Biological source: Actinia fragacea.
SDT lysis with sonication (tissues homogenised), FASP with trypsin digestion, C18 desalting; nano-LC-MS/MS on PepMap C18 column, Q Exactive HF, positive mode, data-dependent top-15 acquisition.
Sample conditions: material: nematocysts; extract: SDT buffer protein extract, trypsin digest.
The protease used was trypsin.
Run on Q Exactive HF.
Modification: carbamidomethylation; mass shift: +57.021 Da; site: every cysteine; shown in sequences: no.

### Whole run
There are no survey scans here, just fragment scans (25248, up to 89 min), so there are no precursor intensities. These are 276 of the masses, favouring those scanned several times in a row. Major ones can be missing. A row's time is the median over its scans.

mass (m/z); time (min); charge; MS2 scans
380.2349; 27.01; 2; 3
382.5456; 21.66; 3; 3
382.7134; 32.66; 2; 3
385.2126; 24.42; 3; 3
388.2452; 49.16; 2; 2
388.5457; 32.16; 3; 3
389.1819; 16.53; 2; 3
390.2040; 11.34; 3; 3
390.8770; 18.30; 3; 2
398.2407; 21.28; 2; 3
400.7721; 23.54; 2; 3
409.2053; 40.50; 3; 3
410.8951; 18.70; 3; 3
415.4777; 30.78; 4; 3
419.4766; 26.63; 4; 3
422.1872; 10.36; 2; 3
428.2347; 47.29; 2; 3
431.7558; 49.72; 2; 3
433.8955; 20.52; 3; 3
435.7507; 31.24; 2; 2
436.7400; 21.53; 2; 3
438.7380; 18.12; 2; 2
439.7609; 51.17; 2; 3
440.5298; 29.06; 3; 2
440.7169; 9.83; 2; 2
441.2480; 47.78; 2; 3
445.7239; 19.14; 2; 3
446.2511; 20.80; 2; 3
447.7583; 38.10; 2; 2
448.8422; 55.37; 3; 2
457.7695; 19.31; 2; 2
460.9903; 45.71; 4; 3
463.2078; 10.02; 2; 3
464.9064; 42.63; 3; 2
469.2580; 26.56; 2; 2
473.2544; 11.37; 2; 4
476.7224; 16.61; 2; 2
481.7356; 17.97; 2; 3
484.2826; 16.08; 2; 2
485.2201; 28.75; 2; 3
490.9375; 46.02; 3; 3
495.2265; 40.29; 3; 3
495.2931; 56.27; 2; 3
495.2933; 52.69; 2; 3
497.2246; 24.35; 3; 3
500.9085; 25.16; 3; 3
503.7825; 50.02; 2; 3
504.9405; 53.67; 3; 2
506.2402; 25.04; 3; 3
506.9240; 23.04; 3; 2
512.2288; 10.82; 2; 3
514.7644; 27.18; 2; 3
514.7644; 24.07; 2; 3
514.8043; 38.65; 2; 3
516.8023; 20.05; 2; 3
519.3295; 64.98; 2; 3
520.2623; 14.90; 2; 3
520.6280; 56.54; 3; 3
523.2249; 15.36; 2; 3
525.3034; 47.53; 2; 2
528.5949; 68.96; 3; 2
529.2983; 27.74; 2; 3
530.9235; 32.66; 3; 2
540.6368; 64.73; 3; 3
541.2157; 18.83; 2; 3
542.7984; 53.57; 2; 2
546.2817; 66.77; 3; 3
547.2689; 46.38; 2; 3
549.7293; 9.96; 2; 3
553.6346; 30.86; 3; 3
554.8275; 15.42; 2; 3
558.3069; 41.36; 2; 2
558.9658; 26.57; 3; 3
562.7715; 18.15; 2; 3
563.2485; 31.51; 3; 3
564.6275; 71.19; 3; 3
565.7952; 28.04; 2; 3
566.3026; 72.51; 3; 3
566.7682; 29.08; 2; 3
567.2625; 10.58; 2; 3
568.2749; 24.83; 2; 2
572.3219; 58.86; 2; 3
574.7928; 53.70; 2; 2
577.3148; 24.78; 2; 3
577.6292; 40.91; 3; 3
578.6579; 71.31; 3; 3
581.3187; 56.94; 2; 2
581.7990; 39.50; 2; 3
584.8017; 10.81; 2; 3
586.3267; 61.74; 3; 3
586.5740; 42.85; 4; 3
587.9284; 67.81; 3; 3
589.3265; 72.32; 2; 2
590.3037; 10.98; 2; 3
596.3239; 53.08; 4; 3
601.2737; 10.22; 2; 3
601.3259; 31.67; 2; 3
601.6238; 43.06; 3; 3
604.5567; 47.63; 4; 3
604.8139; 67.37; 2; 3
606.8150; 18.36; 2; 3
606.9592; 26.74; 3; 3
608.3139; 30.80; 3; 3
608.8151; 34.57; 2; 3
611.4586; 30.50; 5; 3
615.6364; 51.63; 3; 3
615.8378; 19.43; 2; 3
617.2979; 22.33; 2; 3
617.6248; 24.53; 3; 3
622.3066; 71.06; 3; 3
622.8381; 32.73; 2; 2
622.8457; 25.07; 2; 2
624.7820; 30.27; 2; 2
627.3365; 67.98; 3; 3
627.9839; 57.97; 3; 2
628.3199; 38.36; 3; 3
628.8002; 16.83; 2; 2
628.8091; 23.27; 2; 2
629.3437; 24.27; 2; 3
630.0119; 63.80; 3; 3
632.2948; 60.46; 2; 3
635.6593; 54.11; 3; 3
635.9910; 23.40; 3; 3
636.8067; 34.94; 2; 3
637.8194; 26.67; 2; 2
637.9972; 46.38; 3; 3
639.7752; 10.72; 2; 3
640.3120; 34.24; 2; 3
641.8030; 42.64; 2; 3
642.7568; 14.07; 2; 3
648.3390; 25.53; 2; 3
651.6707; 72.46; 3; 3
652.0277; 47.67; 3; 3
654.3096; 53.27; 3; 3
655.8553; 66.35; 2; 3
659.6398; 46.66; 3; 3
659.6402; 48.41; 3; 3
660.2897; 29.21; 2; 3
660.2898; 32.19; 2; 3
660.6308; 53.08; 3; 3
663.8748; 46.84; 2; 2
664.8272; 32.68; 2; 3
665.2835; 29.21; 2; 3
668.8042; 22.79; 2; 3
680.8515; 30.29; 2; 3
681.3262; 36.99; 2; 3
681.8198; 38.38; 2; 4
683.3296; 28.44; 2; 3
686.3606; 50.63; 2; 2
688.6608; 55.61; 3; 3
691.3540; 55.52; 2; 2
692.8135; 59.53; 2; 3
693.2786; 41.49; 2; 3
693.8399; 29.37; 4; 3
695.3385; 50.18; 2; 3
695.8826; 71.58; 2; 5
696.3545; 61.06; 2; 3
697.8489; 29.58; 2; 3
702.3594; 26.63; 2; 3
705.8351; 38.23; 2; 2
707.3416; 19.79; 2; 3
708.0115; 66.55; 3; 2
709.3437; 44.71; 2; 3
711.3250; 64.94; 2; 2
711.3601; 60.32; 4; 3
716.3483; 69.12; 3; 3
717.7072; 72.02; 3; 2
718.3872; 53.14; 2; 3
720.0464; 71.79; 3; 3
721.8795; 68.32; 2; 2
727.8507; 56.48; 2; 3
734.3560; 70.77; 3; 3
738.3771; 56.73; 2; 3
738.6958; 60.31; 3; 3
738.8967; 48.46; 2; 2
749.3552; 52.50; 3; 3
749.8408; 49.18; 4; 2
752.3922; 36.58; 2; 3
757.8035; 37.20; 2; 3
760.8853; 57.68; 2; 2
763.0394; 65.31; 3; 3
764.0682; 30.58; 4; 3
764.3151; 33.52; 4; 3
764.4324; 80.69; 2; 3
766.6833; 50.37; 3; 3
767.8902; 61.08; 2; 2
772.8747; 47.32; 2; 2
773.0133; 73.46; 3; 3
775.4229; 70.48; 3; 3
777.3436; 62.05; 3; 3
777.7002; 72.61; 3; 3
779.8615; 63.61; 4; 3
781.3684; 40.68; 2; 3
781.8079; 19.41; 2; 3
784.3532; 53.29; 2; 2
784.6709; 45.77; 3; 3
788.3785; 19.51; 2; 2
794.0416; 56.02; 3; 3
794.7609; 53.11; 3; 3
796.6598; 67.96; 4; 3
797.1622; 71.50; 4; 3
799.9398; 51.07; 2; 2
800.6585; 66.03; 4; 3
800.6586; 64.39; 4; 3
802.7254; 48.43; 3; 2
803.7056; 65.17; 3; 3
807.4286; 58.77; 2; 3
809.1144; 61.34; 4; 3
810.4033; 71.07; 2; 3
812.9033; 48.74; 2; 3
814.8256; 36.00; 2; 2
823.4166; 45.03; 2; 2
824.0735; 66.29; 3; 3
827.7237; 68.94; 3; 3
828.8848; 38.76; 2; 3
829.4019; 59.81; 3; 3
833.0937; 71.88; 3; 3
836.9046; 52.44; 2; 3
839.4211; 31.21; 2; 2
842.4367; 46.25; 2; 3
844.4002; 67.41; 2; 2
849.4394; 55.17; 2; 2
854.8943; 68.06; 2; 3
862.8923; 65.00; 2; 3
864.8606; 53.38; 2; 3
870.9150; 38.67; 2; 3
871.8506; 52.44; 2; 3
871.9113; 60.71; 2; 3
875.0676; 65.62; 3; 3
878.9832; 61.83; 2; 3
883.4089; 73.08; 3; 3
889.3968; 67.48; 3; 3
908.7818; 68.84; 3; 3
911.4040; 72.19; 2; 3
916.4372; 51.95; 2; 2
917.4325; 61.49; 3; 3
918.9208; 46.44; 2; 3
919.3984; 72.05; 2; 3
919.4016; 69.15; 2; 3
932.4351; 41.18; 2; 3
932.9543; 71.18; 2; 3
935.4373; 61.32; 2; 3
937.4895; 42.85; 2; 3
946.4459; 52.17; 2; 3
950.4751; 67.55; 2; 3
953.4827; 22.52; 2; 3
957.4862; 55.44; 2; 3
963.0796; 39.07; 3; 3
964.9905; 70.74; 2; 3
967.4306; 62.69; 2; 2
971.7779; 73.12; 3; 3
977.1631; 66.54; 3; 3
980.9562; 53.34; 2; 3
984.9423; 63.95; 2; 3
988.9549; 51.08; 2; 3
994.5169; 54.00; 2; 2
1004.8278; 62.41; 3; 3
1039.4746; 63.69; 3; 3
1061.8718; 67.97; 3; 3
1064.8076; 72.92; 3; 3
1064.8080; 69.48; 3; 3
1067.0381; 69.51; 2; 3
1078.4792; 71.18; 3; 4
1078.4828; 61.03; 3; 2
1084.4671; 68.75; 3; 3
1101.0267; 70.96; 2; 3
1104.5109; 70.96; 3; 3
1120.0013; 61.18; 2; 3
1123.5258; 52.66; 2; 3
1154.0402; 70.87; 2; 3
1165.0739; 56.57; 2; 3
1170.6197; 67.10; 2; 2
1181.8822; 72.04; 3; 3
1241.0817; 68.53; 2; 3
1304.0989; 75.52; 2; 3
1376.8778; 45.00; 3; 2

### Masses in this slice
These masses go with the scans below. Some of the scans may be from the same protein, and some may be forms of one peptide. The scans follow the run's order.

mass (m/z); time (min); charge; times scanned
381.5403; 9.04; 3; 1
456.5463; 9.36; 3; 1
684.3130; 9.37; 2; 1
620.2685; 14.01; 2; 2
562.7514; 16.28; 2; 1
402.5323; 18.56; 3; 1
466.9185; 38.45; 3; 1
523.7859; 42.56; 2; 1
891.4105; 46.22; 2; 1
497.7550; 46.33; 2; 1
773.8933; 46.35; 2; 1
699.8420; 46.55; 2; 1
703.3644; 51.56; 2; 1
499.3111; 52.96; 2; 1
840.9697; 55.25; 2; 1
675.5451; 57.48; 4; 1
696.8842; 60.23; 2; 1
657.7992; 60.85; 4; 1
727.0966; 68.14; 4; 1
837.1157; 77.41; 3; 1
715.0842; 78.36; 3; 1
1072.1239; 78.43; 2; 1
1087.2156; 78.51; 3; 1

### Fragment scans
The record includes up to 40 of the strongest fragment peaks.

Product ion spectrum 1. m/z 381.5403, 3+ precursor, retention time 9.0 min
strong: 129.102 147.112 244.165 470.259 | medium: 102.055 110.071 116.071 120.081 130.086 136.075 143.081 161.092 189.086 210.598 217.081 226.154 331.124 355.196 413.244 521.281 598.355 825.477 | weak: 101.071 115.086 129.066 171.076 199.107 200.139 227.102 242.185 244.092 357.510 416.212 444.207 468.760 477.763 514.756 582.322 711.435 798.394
Match: TSENIKPEPK (confidence 99%)
From: Microtubule-actin cross-linking factor 1-like (LOC116304392, A0A6P8IUX8, Actinia tenebrosa)
Assignments: {"102.055": "immonium E", "129.102": "y1-H2O", "130.086": "y1-NH3", "147.112": "y1", "161.092": "a2", "171.076": "b2-H2O", "189.086": "b2", "199.107": "internal-PE-CO", "217.081": "internal-SE", "226.154": "y2-H2O", "227.102": "internal-PE", "242.185": "internal-IK", "244.092": "internal-EN", "244.165": "y2", "331.124": "internal-SEN", "355.196": "y3-H2O", "413.244": "y7++", "444.207": "internal-SENI", "468.760": "y8-H2O++", "470.259": "y4", "477.763": "y8++", "521.281": "y9++", "598.355": "y5", "711.435": "y6", "825.477": "y7"}

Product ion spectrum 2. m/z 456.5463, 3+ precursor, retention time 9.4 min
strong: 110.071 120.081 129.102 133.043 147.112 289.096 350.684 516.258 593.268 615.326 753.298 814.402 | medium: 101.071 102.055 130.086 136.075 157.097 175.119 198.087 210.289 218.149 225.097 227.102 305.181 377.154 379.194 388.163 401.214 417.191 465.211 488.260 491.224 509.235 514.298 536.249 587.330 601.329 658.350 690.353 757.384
Match: KCGAVVCGACSAK (confidence 99%)
From: Pleckstrin homology domain-containing family F member 2-like (LOC116304452, A0A6P8ISZ8, Actinia tenebrosa)
Assignments: {"129.102": "y1-H2O", "130.086": "y1-NH3", "133.043": "immonium C(cam)", "147.112": "y1", "218.149": "y2", "289.096": "internal-CGA", "305.181": "y3", "377.154": "y7++", "388.163": "internal-CGAV", "417.191": "b4", "465.211": "y4", "488.260": "a5", "516.258": "b5", "536.249": "y5", "587.330": "a6", "593.268": "y6", "615.326": "b6", "753.298": "y7"}

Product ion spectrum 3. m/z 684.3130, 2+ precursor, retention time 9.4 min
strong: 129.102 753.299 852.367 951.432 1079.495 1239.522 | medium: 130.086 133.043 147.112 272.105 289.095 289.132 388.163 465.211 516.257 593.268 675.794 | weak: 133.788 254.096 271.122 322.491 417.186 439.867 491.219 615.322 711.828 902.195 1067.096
The same neutral mass as scan 2, in a different charge state and at about the same time. Shared peaks include that scan's b4, b5, b6, y1, y4, y6 and y7.
Match: KCGAVVCGACSAK (confidence 99%)
From: Pleckstrin homology domain-containing family F member 2-like (LOC116304452, A0A6P8ISZ8, Actinia tenebrosa)
Assignments: {"129.102": "y1-H2O", "130.086": "y1-NH3", "133.043": "immonium C(cam)", "147.112": "y1", "271.122": "b2-H2O", "272.105": "b2-NH3", "289.095": "internal-CGA", "289.132": "b2", "388.163": "internal-CGAV", "417.186": "b4", "465.211": "y4", "516.257": "b5", "593.268": "y6", "615.322": "b6", "675.794": "precursor-NH3++", "753.299": "y7", "852.367": "y8", "951.432": "y9", "1079.495": "y11", "1239.522": "y12"}

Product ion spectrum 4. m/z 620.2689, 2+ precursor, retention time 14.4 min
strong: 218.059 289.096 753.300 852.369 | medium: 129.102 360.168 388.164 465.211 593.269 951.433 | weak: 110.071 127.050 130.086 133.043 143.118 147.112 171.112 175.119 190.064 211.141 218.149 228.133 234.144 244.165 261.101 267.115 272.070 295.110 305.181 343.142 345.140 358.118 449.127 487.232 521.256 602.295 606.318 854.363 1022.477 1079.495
Compared with scan 3, this peptide measures about 128.09 Da lighter. The peaks in common include that scan's y1, y4, y6, y7, y8, y9 and y11. Moved by the same mass: scan 3's b4 to 289.096 (b3 here), b5 to 388.164 (b4 here), b6 to 487.232 (b5 here).
Match: CGAVVCGACSAK (confidence 99%)
From: Pleckstrin homology domain-containing family F member 2-like (LOC116304452, A0A6P8ISZ8, Actinia tenebrosa)
Assignments: {"129.102": "y1-H2O", "130.086": "y1-NH3", "133.043": "a1", "143.118": "internal-AV-CO", "147.112": "y1", "171.112": "internal-AV", "190.064": "a2", "218.059": "b2", "218.149": "y2", "228.133": "internal-GAV", "261.101": "a3", "289.096": "b3", "305.181": "y3", "360.168": "a4", "388.164": "b4", "449.127": "internal-CGAC", "465.211": "y4", "487.232": "b5", "593.269": "y6", "753.300": "y7", "852.369": "y8", "951.433": "y9", "1022.477": "y10", "1079.495": "y11"}

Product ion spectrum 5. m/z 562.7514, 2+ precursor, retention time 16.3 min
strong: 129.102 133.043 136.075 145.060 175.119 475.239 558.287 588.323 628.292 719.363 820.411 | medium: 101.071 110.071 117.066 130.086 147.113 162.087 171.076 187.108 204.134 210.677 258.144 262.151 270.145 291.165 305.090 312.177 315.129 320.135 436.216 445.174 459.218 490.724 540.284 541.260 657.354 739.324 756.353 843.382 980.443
Match: no reliable match

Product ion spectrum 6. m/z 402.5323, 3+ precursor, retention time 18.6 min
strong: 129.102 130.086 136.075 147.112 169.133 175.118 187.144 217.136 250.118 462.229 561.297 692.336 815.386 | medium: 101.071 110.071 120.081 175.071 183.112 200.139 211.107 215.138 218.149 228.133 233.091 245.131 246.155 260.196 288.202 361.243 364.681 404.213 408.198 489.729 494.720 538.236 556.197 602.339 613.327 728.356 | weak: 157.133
Match: LNYSDHDTIK (confidence 99%)
From: AP-2 complex subunit mu-like (LOC116293887, A0A6P8HQ71, Actinia tenebrosa)
Assignments: {"110.071": "immonium H", "129.102": "y1-H2O", "130.086": "y1-NH3", "136.075": "immonium Y", "147.112": "y1", "200.139": "a2", "211.107": "b2-NH3", "228.133": "b2", "260.196": "y2", "361.243": "y3", "364.681": "y6++", "408.198": "y7++", "489.729": "y8++", "538.236": "y9-NH3++", "613.327": "y5", "728.356": "y6", "815.386": "y7"}

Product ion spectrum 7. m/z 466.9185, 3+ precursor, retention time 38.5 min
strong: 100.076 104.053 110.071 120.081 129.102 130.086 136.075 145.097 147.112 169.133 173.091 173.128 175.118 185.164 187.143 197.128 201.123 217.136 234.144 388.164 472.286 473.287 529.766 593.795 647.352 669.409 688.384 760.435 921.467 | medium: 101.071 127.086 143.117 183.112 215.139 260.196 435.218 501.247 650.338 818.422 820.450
Match: VIGAHSLQEMVSK (confidence 99%)
From: 6-phosphogluconate dehydrogenase, decarboxylating (LOC116298045, A0A6P8IBN0, Actinia tenebrosa)
Assignments: {"101.071": "immonium Q", "104.053": "immonium M", "110.071": "immonium H", "129.102": "y1-H2O", "130.086": "y1-NH3", "147.112": "y1", "185.164": "a2", "234.144": "y2", "529.766": "y9++", "593.795": "y11++", "650.338": "y12++", "921.467": "y8"}

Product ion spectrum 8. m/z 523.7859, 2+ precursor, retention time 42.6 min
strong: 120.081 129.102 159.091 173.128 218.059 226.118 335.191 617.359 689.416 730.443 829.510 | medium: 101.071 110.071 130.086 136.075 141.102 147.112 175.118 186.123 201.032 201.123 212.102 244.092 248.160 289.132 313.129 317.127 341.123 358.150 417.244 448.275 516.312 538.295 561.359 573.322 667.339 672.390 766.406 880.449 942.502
Match: NGWQIISTK (confidence 99%)
From: Pleckstrin homology domain-containing family F member 2-like (LOC116304452, A0A6P8ISZ8, Actinia tenebrosa)
Assignments: {"101.071": "immonium Q", "129.102": "y1-H2O", "130.086": "y1-NH3", "147.112": "y1", "159.091": "immonium W", "248.160": "y2", "335.191": "y3", "341.123": "b3-NH3", "358.150": "b3", "448.275": "y4", "561.359": "y5", "672.390": "y6-NH3", "689.416": "y6"}
Apparently also in the isolation window: GCVLTVIER [z=2] - y1 175.118, b2 218.059, b3 317.127, y3 417.244, y4 516.312, y5 617.359, y6 730.443, y7 829.510

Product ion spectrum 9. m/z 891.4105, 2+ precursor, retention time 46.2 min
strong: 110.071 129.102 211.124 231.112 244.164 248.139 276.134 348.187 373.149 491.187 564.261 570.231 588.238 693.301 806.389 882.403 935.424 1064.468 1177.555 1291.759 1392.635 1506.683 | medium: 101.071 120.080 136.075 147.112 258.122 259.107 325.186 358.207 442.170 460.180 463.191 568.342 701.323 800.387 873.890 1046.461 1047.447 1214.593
Match: QFNSQLEELESENSK (confidence 99%)
From: Uncharacterized nucleolar protein C2C4.08-like (LOC116306413, A0A6P8J2M6, Actinia tenebrosa)
Assignments: {"101.071": "a1", "120.080": "immonium F", "129.102": "y1-H2O", "147.112": "y1", "248.139": "a2", "258.122": "b2-H2O", "259.107": "b2-NH3", "276.134": "b2", "348.187": "y3", "373.149": "b3-NH3", "460.180": "b4-NH3", "564.261": "y5", "588.238": "b5-NH3", "693.301": "y6", "701.323": "b6-NH3", "806.389": "y7", "882.403": "precursor-H2O++", "935.424": "y8", "1046.461": "y9-H2O", "1047.447": "y9-NH3", "1064.468": "y9", "1177.555": "y10", "1392.635": "y12", "1506.683": "y13"}

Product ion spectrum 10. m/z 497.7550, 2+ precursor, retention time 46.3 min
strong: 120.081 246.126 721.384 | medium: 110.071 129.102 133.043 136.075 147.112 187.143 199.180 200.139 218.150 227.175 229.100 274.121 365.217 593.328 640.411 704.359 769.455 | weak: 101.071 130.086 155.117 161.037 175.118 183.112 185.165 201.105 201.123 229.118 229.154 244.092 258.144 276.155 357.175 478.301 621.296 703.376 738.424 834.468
Match: CIQDLFAK (confidence 99%)
From: Pleckstrin homology domain-containing family F member 2-like (LOC116304452, A0A6P8ISZ8, Actinia tenebrosa)
Assignments: {"101.071": "immonium Q", "120.081": "immonium F", "129.102": "y1-H2O", "130.086": "y1-NH3", "133.043": "a1", "147.112": "y1", "200.139": "y2-H2O", "201.123": "y2-NH3", "218.150": "y2", "229.118": "internal-DL", "244.092": "internal-QD", "246.126": "a2", "274.121": "b2", "357.175": "internal-IQD", "365.217": "y3", "478.301": "y4", "593.328": "y5", "703.376": "y6-H2O", "704.359": "y6-NH3", "721.384": "y6", "834.468": "y7"}

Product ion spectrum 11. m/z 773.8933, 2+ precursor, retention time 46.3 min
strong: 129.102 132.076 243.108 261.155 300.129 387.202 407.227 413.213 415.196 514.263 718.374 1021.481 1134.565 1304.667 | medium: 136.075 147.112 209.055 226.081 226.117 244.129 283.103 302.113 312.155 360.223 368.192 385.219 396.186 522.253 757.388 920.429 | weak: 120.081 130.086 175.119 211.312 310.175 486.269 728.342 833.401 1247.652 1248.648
Match: NQGLITSDPVDPYK (confidence 99%)
From: ADP-ribosylation factor-binding protein GGA2-like (LOC116298437, A0A6P8ICM4, Actinia tenebrosa)
Assignments: {"129.102": "y1-H2O", "130.086": "y1-NH3", "136.075": "immonium Y", "147.112": "y1", "226.081": "b2-NH3", "243.108": "b2", "283.103": "b3-NH3", "300.129": "b3", "310.175": "y2", "312.155": "internal-DPV", "385.219": "a4", "396.186": "b4-NH3", "407.227": "y3", "413.213": "b4", "522.253": "y4", "718.374": "y6", "833.401": "y7", "920.429": "y8", "1021.481": "y9", "1134.565": "y10", "1247.652": "y11", "1248.648": "y11 isotope", "1304.667": "y12"}

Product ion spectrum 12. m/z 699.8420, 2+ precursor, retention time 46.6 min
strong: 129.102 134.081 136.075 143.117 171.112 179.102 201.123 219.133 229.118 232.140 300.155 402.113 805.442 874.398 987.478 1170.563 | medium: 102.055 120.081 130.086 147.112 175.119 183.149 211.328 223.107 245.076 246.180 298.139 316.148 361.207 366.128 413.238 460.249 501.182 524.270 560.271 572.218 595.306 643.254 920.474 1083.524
Match: VESYDPIAYDVK (confidence 99%)
From: Microtubule-actin cross-linking factor 1-like (LOC116304392, A0A6P8IUX8, Actinia tenebrosa)
Assignments: {"102.055": "immonium E", "129.102": "y1-H2O", "130.086": "y1-NH3", "136.075": "immonium Y", "147.112": "y1", "201.123": "a2", "229.118": "b2", "246.180": "y2", "298.139": "b3-H2O", "316.148": "b3", "361.207": "y3", "366.128": "internal-SYD", "524.270": "y4", "560.271": "internal-PIAYD", "595.306": "y5", "805.442": "y7", "920.474": "y8", "1083.524": "y9", "1170.563": "y10"}

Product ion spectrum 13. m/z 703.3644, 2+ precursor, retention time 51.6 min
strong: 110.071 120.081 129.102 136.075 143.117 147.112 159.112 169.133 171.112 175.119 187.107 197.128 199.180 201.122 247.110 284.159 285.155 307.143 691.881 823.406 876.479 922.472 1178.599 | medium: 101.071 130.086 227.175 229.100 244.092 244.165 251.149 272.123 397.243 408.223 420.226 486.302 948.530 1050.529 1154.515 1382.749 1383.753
Match: AVNAQWNTLNFK (confidence 99%)
From: Microtubule-actin cross-linking factor 1-like (LOC116304392, A0A6P8IUX8, Actinia tenebrosa)
Assignments: {"101.071": "immonium Q", "120.081": "immonium F", "129.102": "y1-H2O", "130.086": "y1-NH3", "143.117": "a2", "147.112": "y1", "171.112": "b2", "285.155": "b3", "408.223": "y3", "922.472": "y7", "1050.529": "y8"}

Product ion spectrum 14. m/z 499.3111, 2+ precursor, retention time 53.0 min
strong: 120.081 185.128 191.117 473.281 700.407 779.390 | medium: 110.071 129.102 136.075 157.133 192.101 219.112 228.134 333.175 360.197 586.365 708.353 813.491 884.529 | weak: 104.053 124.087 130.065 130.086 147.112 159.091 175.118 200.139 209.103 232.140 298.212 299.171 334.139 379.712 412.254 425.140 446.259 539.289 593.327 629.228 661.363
Match: LALNILQGR (confidence 99%)
From: Uncharacterized nucleolar protein C2C4.08-like (LOC116306413, A0A6P8J2M6, Actinia tenebrosa)
Assignments: {"157.133": "a2", "175.118": "y1", "185.128": "b2", "232.140": "y2", "298.212": "b3", "299.171": "internal-ALN", "360.197": "y3", "412.254": "b4", "473.281": "y4", "586.365": "y5", "700.407": "y6", "813.491": "y7", "884.529": "y8"}
Apparently also in the isolation window: AFADFLGEK [z=2] - y1 147.112, b2 219.112, y3 333.175, y4 446.259, y5 593.327, y6 708.353, y7 779.390

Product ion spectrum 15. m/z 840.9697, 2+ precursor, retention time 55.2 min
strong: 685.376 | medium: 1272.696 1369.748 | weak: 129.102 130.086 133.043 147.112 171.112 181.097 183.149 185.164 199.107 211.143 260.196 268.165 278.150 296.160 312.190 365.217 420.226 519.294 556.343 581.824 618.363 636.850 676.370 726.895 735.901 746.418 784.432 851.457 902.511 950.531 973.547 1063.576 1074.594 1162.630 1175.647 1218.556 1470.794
Match: IPTPPTTAGVQVVCLK (confidence 99%)
From: AP-2 complex subunit mu-like (LOC116293887, A0A6P8HQ71, Actinia tenebrosa)
Assignments: {"129.102": "y1-H2O", "130.086": "y1-NH3", "133.043": "immonium C(cam)", "147.112": "y1", "171.112": "internal-PT-CO", "181.097": "internal-PT-H2O", "183.149": "a2", "199.107": "internal-PT", "211.143": "b2", "260.196": "y2", "278.150": "internal-PTP-H2O", "296.160": "internal-PTP", "312.190": "b3", "420.226": "y3", "519.294": "y4", "618.363": "y5", "636.850": "y12++", "676.370": "y13-H2O++", "685.376": "y13++", "726.895": "y14-H2O++", "735.901": "y14++", "746.418": "y6", "784.432": "y15++", "902.511": "y8", "973.547": "y9", "1063.576": "b11", "1074.594": "y10", "1175.647": "y11", "1272.696": "y12", "1369.748": "y13", "1470.794": "y14"}

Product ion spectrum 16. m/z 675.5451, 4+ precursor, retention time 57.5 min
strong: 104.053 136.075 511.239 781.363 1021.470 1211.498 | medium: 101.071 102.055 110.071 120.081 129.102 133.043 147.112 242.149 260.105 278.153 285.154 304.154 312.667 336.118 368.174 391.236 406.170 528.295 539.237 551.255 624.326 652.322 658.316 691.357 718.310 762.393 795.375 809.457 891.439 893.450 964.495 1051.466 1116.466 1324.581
Match: MVHNGIEYGDMQLCCEAYHLMK (confidence 99%)
From: 6-phosphogluconate dehydrogenase, decarboxylating (LOC116298045, A0A6P8IBN0, Actinia tenebrosa)
Assignments: {"101.071": "immonium Q", "102.055": "immonium E", "104.053": "immonium M", "110.071": "immonium H", "129.102": "y1-H2O", "133.043": "immonium C(cam)", "136.075": "immonium Y", "147.112": "y1", "242.149": "internal-QL", "260.105": "internal-MQ", "278.153": "y2", "285.154": "internal-NGI", "336.118": "internal-YGD", "368.174": "b3", "391.236": "y3", "511.239": "a5", "528.295": "y4", "539.237": "b5", "624.326": "a6", "652.322": "b6", "691.357": "y5", "718.310": "y11-NH3++", "762.393": "y6", "781.363": "b7", "891.439": "y7", "1051.466": "y8", "1116.466": "b10", "1211.498": "y9", "1324.581": "y10"}

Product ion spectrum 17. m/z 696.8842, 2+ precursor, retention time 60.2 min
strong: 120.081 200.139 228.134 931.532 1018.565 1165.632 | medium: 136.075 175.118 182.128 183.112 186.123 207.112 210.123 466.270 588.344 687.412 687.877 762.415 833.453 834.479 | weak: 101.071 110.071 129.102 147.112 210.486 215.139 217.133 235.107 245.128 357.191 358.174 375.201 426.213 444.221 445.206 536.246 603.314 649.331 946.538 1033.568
Match: QVFSPFVSQVVR (confidence 99%)
From: Alpha-mannosidase (LOC116289045, A0A6P8HGV7, Actinia tenebrosa)
Assignments: {"101.071": "a1", "120.081": "immonium F", "175.118": "y1", "200.139": "a2", "207.112": "internal-FS-CO", "210.123": "b2-H2O", "217.133": "internal-PF-CO", "228.134": "b2", "235.107": "internal-FS", "245.128": "internal-PF", "357.191": "b3-H2O", "358.174": "b3-NH3", "375.201": "b3", "444.221": "b4-H2O", "445.206": "b4-NH3", "466.270": "y8++", "588.344": "y5", "687.412": "y6", "687.877": "precursor-H2O++", "834.479": "y7", "931.532": "y8", "1018.565": "y9", "1165.632": "y10"}

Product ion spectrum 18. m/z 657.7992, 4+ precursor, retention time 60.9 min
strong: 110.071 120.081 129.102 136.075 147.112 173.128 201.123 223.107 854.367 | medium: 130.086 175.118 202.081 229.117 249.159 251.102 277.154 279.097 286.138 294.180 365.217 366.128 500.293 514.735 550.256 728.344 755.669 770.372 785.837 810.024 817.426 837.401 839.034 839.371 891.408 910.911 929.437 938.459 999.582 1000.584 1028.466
Match: ISYDESILHNAGNDAHYTMMAFK (confidence 99%)
From: Uncharacterized nucleolar protein C2C4.08-like (LOC116306413, A0A6P8J2M6, Actinia tenebrosa)
Assignments: {"110.071": "immonium H", "120.081": "immonium F", "129.102": "y1-H2O", "130.086": "y1-NH3", "136.075": "immonium Y", "147.112": "y1", "173.128": "a2", "201.123": "b2", "223.107": "internal-SY-CO", "251.102": "internal-SY", "277.154": "y2-NH3", "279.097": "internal-YD", "294.180": "y2", "365.217": "y3", "366.128": "internal-SYD", "514.735": "y8++", "550.256": "y9++", "728.344": "y6", "755.669": "y20+++", "785.837": "y14++", "810.024": "y21+++", "839.034": "y22+++", "839.371": "y22+++ isotope", "854.367": "y15++", "891.408": "y7", "910.911": "y16++", "1028.466": "y8"}

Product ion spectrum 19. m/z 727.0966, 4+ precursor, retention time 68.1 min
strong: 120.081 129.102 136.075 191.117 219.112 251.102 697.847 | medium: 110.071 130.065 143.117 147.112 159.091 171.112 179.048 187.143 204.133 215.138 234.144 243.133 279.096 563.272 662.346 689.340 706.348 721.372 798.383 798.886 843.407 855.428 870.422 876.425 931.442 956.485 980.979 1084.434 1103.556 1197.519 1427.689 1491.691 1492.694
Match: DYFGAHTYELLSNPGHFIHTNWTGK (confidence 90%)
From: 6-phosphogluconate dehydrogenase, decarboxylating (LOC116298045, A0A6P8IBN0, Actinia tenebrosa)
Assignments: {"110.071": "immonium H", "120.081": "immonium F", "129.102": "y1-H2O", "136.075": "immonium Y", "147.112": "y1", "159.091": "immonium W", "204.133": "y2", "215.138": "internal-EL-CO", "243.133": "internal-EL", "251.102": "a2", "279.096": "b2", "689.340": "y12-NH3++", "697.847": "y12++", "706.348": "y6", "798.383": "y14++", "798.886": "y14++ isotope", "843.407": "y7", "876.425": "y23+++", "956.485": "y8", "1084.434": "b9", "1103.556": "y9", "1197.519": "b10", "1491.691": "y13-NH3", "1492.694": "y13-NH3 isotope"}

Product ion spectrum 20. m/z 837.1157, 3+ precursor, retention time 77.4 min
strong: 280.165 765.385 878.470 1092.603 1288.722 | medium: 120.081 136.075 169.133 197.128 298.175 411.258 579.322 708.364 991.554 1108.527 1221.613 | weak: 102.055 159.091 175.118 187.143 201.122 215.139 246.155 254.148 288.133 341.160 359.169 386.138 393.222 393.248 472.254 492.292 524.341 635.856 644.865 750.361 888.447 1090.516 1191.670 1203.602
Match: WTAISSLEYGIPVTLIGESVFAR (confidence 99%)
From: 6-phosphogluconate dehydrogenase, decarboxylating (LOC116298045, A0A6P8IBN0, Actinia tenebrosa)
Assignments: {"102.055": "immonium E", "120.081": "immonium F", "136.075": "immonium Y", "159.091": "immonium W", "169.133": "internal-PV-CO", "175.118": "y1", "187.143": "internal-TL-CO", "197.128": "internal-PV", "201.122": "internal-IS", "215.139": "internal-TL", "246.155": "y2", "280.165": "internal-PVT-H2O", "288.133": "b2", "298.175": "internal-PVT", "341.160": "b3-H2O", "359.169": "b3", "393.222": "y3", "411.258": "internal-IPVT", "472.254": "b4", "492.292": "y4", "524.341": "internal-PVTLI", "579.322": "y5", "635.856": "y12-H2O++", "644.865": "y12++", "708.364": "y6", "765.385": "y7", "878.470": "y8", "888.447": "b8", "991.554": "y9", "1090.516": "b10-H2O", "1092.603": "y10", "1108.527": "b10", "1191.670": "y11", "1203.602": "b11-H2O", "1221.613": "b11", "1288.722": "y12"}

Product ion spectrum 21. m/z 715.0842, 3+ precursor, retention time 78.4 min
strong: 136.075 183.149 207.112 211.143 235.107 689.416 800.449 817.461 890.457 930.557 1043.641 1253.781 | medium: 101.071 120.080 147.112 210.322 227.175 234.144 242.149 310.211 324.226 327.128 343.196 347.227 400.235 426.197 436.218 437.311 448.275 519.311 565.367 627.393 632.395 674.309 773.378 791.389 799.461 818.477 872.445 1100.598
Match: AYLDQTVVPILLQGLATLSK (confidence 99%)
From: Protein dpy-30 homolog (LOC116301309, A0A6P8II37, Actinia tenebrosa)
Assignments: {"101.071": "immonium Q", "136.075": "immonium Y", "147.112": "y1", "183.149": "internal-PI-CO", "207.112": "a2", "211.143": "internal-PI", "227.175": "internal-IL", "234.144": "y2", "235.107": "b2", "242.149": "internal-LQ", "310.211": "internal-VPI", "324.226": "internal-PIL", "343.196": "internal-GLAT", "347.227": "y3", "400.235": "y8-H2O++", "437.311": "internal-PILL", "448.275": "y4", "519.311": "y5", "565.367": "internal-PILLQ", "627.393": "y12++", "632.395": "y6", "674.309": "b6-H2O", "689.416": "y7", "773.378": "b7-H2O", "791.389": "b7", "799.461": "y8-H2O", "800.449": "y8-NH3", "872.445": "b8-H2O", "890.457": "b8", "930.557": "y9", "1043.641": "y10", "1100.598": "b10", "1253.781": "y12"}

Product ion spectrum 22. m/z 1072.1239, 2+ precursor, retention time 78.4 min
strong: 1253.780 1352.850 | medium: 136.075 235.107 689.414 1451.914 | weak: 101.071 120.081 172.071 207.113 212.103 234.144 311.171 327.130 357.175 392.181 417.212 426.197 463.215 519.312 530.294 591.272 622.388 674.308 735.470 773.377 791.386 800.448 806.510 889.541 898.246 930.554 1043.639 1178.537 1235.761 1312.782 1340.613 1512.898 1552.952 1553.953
Same neutral mass as scan 21, in a different charge state and at about the same time. Recurring here: scan 21's b2, b7, y2, y5, y7, y9, y10 and y12.
Match: AYLDQTVVPILLQGLATLSK (confidence 99%)
From: Protein dpy-30 homolog (LOC116301309, A0A6P8II37, Actinia tenebrosa)
Assignments: {"101.071": "immonium Q", "136.075": "immonium Y", "207.113": "a2", "234.144": "y2", "235.107": "b2", "357.175": "internal-LDQ", "392.181": "internal-YLD", "463.215": "b4", "519.312": "y5", "591.272": "b5", "622.388": "internal-PILLQG", "674.308": "b6-H2O", "689.414": "y7", "773.377": "b7-H2O", "791.386": "b7", "800.448": "y8-NH3", "930.554": "y9", "1043.639": "y10", "1235.761": "y12-H2O", "1253.780": "y12", "1352.850": "y13", "1451.914": "y14", "1552.952": "y15", "1553.953": "y15 isotope"}

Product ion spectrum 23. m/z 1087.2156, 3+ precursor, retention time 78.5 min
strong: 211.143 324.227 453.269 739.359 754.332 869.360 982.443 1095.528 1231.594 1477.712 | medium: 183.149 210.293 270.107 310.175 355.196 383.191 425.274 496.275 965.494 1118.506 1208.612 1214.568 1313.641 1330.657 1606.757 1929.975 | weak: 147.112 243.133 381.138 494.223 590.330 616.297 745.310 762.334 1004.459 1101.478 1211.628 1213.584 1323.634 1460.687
Match: AGSAVDNFIENLVPLLEPGDIIIDGGNSEYK (confidence 99%)
From: 6-phosphogluconate dehydrogenase, decarboxylating (LOC116298045, A0A6P8IBN0, Actinia tenebrosa)
Assignments: {"147.112": "y1", "183.149": "internal-PL-CO", "211.143": "internal-PL", "243.133": "internal-IE", "270.107": "internal-PGD", "310.175": "y2", "324.227": "internal-PLL", "383.191": "internal-PGDI", "453.269": "internal-PLLE", "496.275": "internal-PGDII", "739.359": "y14++", "745.310": "b8-NH3", "754.332": "y7", "762.334": "b8", "869.360": "y8", "965.494": "y18++", "982.443": "y9", "1004.459": "b10", "1095.528": "y10", "1101.478": "b11-NH3", "1118.506": "b11", "1208.612": "y11", "1213.584": "b12-H2O", "1214.568": "b12-NH3", "1231.594": "b12", "1313.641": "b13-NH3", "1323.634": "y12", "1330.657": "b13", "1460.687": "y14-NH3", "1477.712": "y14", "1606.757": "y15", "1929.975": "y18"}

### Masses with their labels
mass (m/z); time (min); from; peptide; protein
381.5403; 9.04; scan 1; TSENIKPEPK; Microtubule-actin cross-linking factor 1-like (A0A6P8IUX8)
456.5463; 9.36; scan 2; KCGAVVCGACSAK; Pleckstrin homology domain-containing family F member 2-like (A0A6P8ISZ8)
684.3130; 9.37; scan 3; KCGAVVCGACSAK; Pleckstrin homology domain-containing family F member 2-like (A0A6P8ISZ8)
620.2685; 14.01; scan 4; CGAVVCGACSAK; Pleckstrin homology domain-containing family F member 2-like (A0A6P8ISZ8)
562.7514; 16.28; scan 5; unknown; -
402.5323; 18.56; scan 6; LNYSDHDTIK; AP-2 complex subunit mu-like (A0A6P8HQ71)
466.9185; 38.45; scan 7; VIGAHSLQEMVSK; 6-phosphogluconate dehydrogenase, decarboxylating (A0A6P8IBN0)
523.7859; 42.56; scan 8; NGWQIISTK; Pleckstrin homology domain-containing family F member 2-like (A0A6P8ISZ8)
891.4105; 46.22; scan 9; QFNSQLEELESENSK; Uncharacterized nucleolar protein C2C4.08-like (A0A6P8J2M6)
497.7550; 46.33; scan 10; CIQDLFAK; Pleckstrin homology domain-containing family F member 2-like (A0A6P8ISZ8)
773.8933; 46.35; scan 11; NQGLITSDPVDPYK; ADP-ribosylation factor-binding protein GGA2-like (A0A6P8ICM4)
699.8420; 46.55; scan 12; VESYDPIAYDVK; Microtubule-actin cross-linking factor 1-like (A0A6P8IUX8)
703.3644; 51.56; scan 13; AVNAQWNTLNFK; Microtubule-actin cross-linking factor 1-like (A0A6P8IUX8)
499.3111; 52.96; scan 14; LALNILQGR; Uncharacterized nucleolar protein C2C4.08-like (A0A6P8J2M6)
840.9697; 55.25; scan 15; IPTPPTTAGVQVVCLK; AP-2 complex subunit mu-like (A0A6P8HQ71)
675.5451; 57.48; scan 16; MVHNGIEYGDMQLCCEAYHLMK; 6-phosphogluconate dehydrogenase, decarboxylating (A0A6P8IBN0)
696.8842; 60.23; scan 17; QVFSPFVSQVVR; Alpha-mannosidase (A0A6P8HGV7)
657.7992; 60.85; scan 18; ISYDESILHNAGNDAHYTMMAFK; Uncharacterized nucleolar protein C2C4.08-like (A0A6P8J2M6)
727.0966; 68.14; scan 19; DYFGAHTYELLSNPGHFIHTNWTGK; 6-phosphogluconate dehydrogenase, decarboxylating (A0A6P8IBN0)
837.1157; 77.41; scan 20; WTAISSLEYGIPVTLIGESVFAR; 6-phosphogluconate dehydrogenase, decarboxylating (A0A6P8IBN0)
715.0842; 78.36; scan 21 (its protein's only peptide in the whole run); AYLDQTVVPILLQGLATLSK; Protein dpy-30 homolog (A0A6P8II37) (rests on one peptide)
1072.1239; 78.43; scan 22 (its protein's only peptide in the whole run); AYLDQTVVPILLQGLATLSK; Protein dpy-30 homolog (A0A6P8II37) (rests on one peptide)
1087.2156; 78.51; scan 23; AGSAVDNFIENLVPLLEPGDIIIDGGNSEYK; 6-phosphogluconate dehydrogenase, decarboxylating (A0A6P8IBN0)

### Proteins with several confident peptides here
- Scans 1, 12 and 13: 3 peptides of Microtubule-actin cross-linking factor 1-like (LOC116304392, A0A6P8IUX8, Actinia tenebrosa). These scans cover residues 3390-3399, 3987-3998 and 4640-4651 of its 5568 residues.
- Scans 2, 3, 4, 8 and 10: 4 peptides of Pleckstrin homology domain-containing family F member 2-like (LOC116304452, A0A6P8ISZ8, Actinia tenebrosa). These scans cover residues 98-106, 129-136 and 177-189 of its 281 residues.
- Scans 6 and 15: 2 peptides of AP-2 complex subunit mu-like (LOC116293887, A0A6P8HQ71, Actinia tenebrosa). These scans cover residues 332-347 and 419-428 of its 443 residues.
- Scans 7, 16, 19, 20 and 23: 5 peptides of 6-phosphogluconate dehydrogenase, decarboxylating (LOC116298045, A0A6P8IBN0, Actinia tenebrosa). These scans cover residues 54-66, 79-109, 186-207, 267-289 and 449-473 of its 484 residues.
- Scans 9, 14 and 18: 3 peptides of Uncharacterized nucleolar protein C2C4.08-like (LOC116306413, A0A6P8J2M6, Actinia tenebrosa). These scans cover residues 113-127, 266-274 and 289-311 of its 324 residues.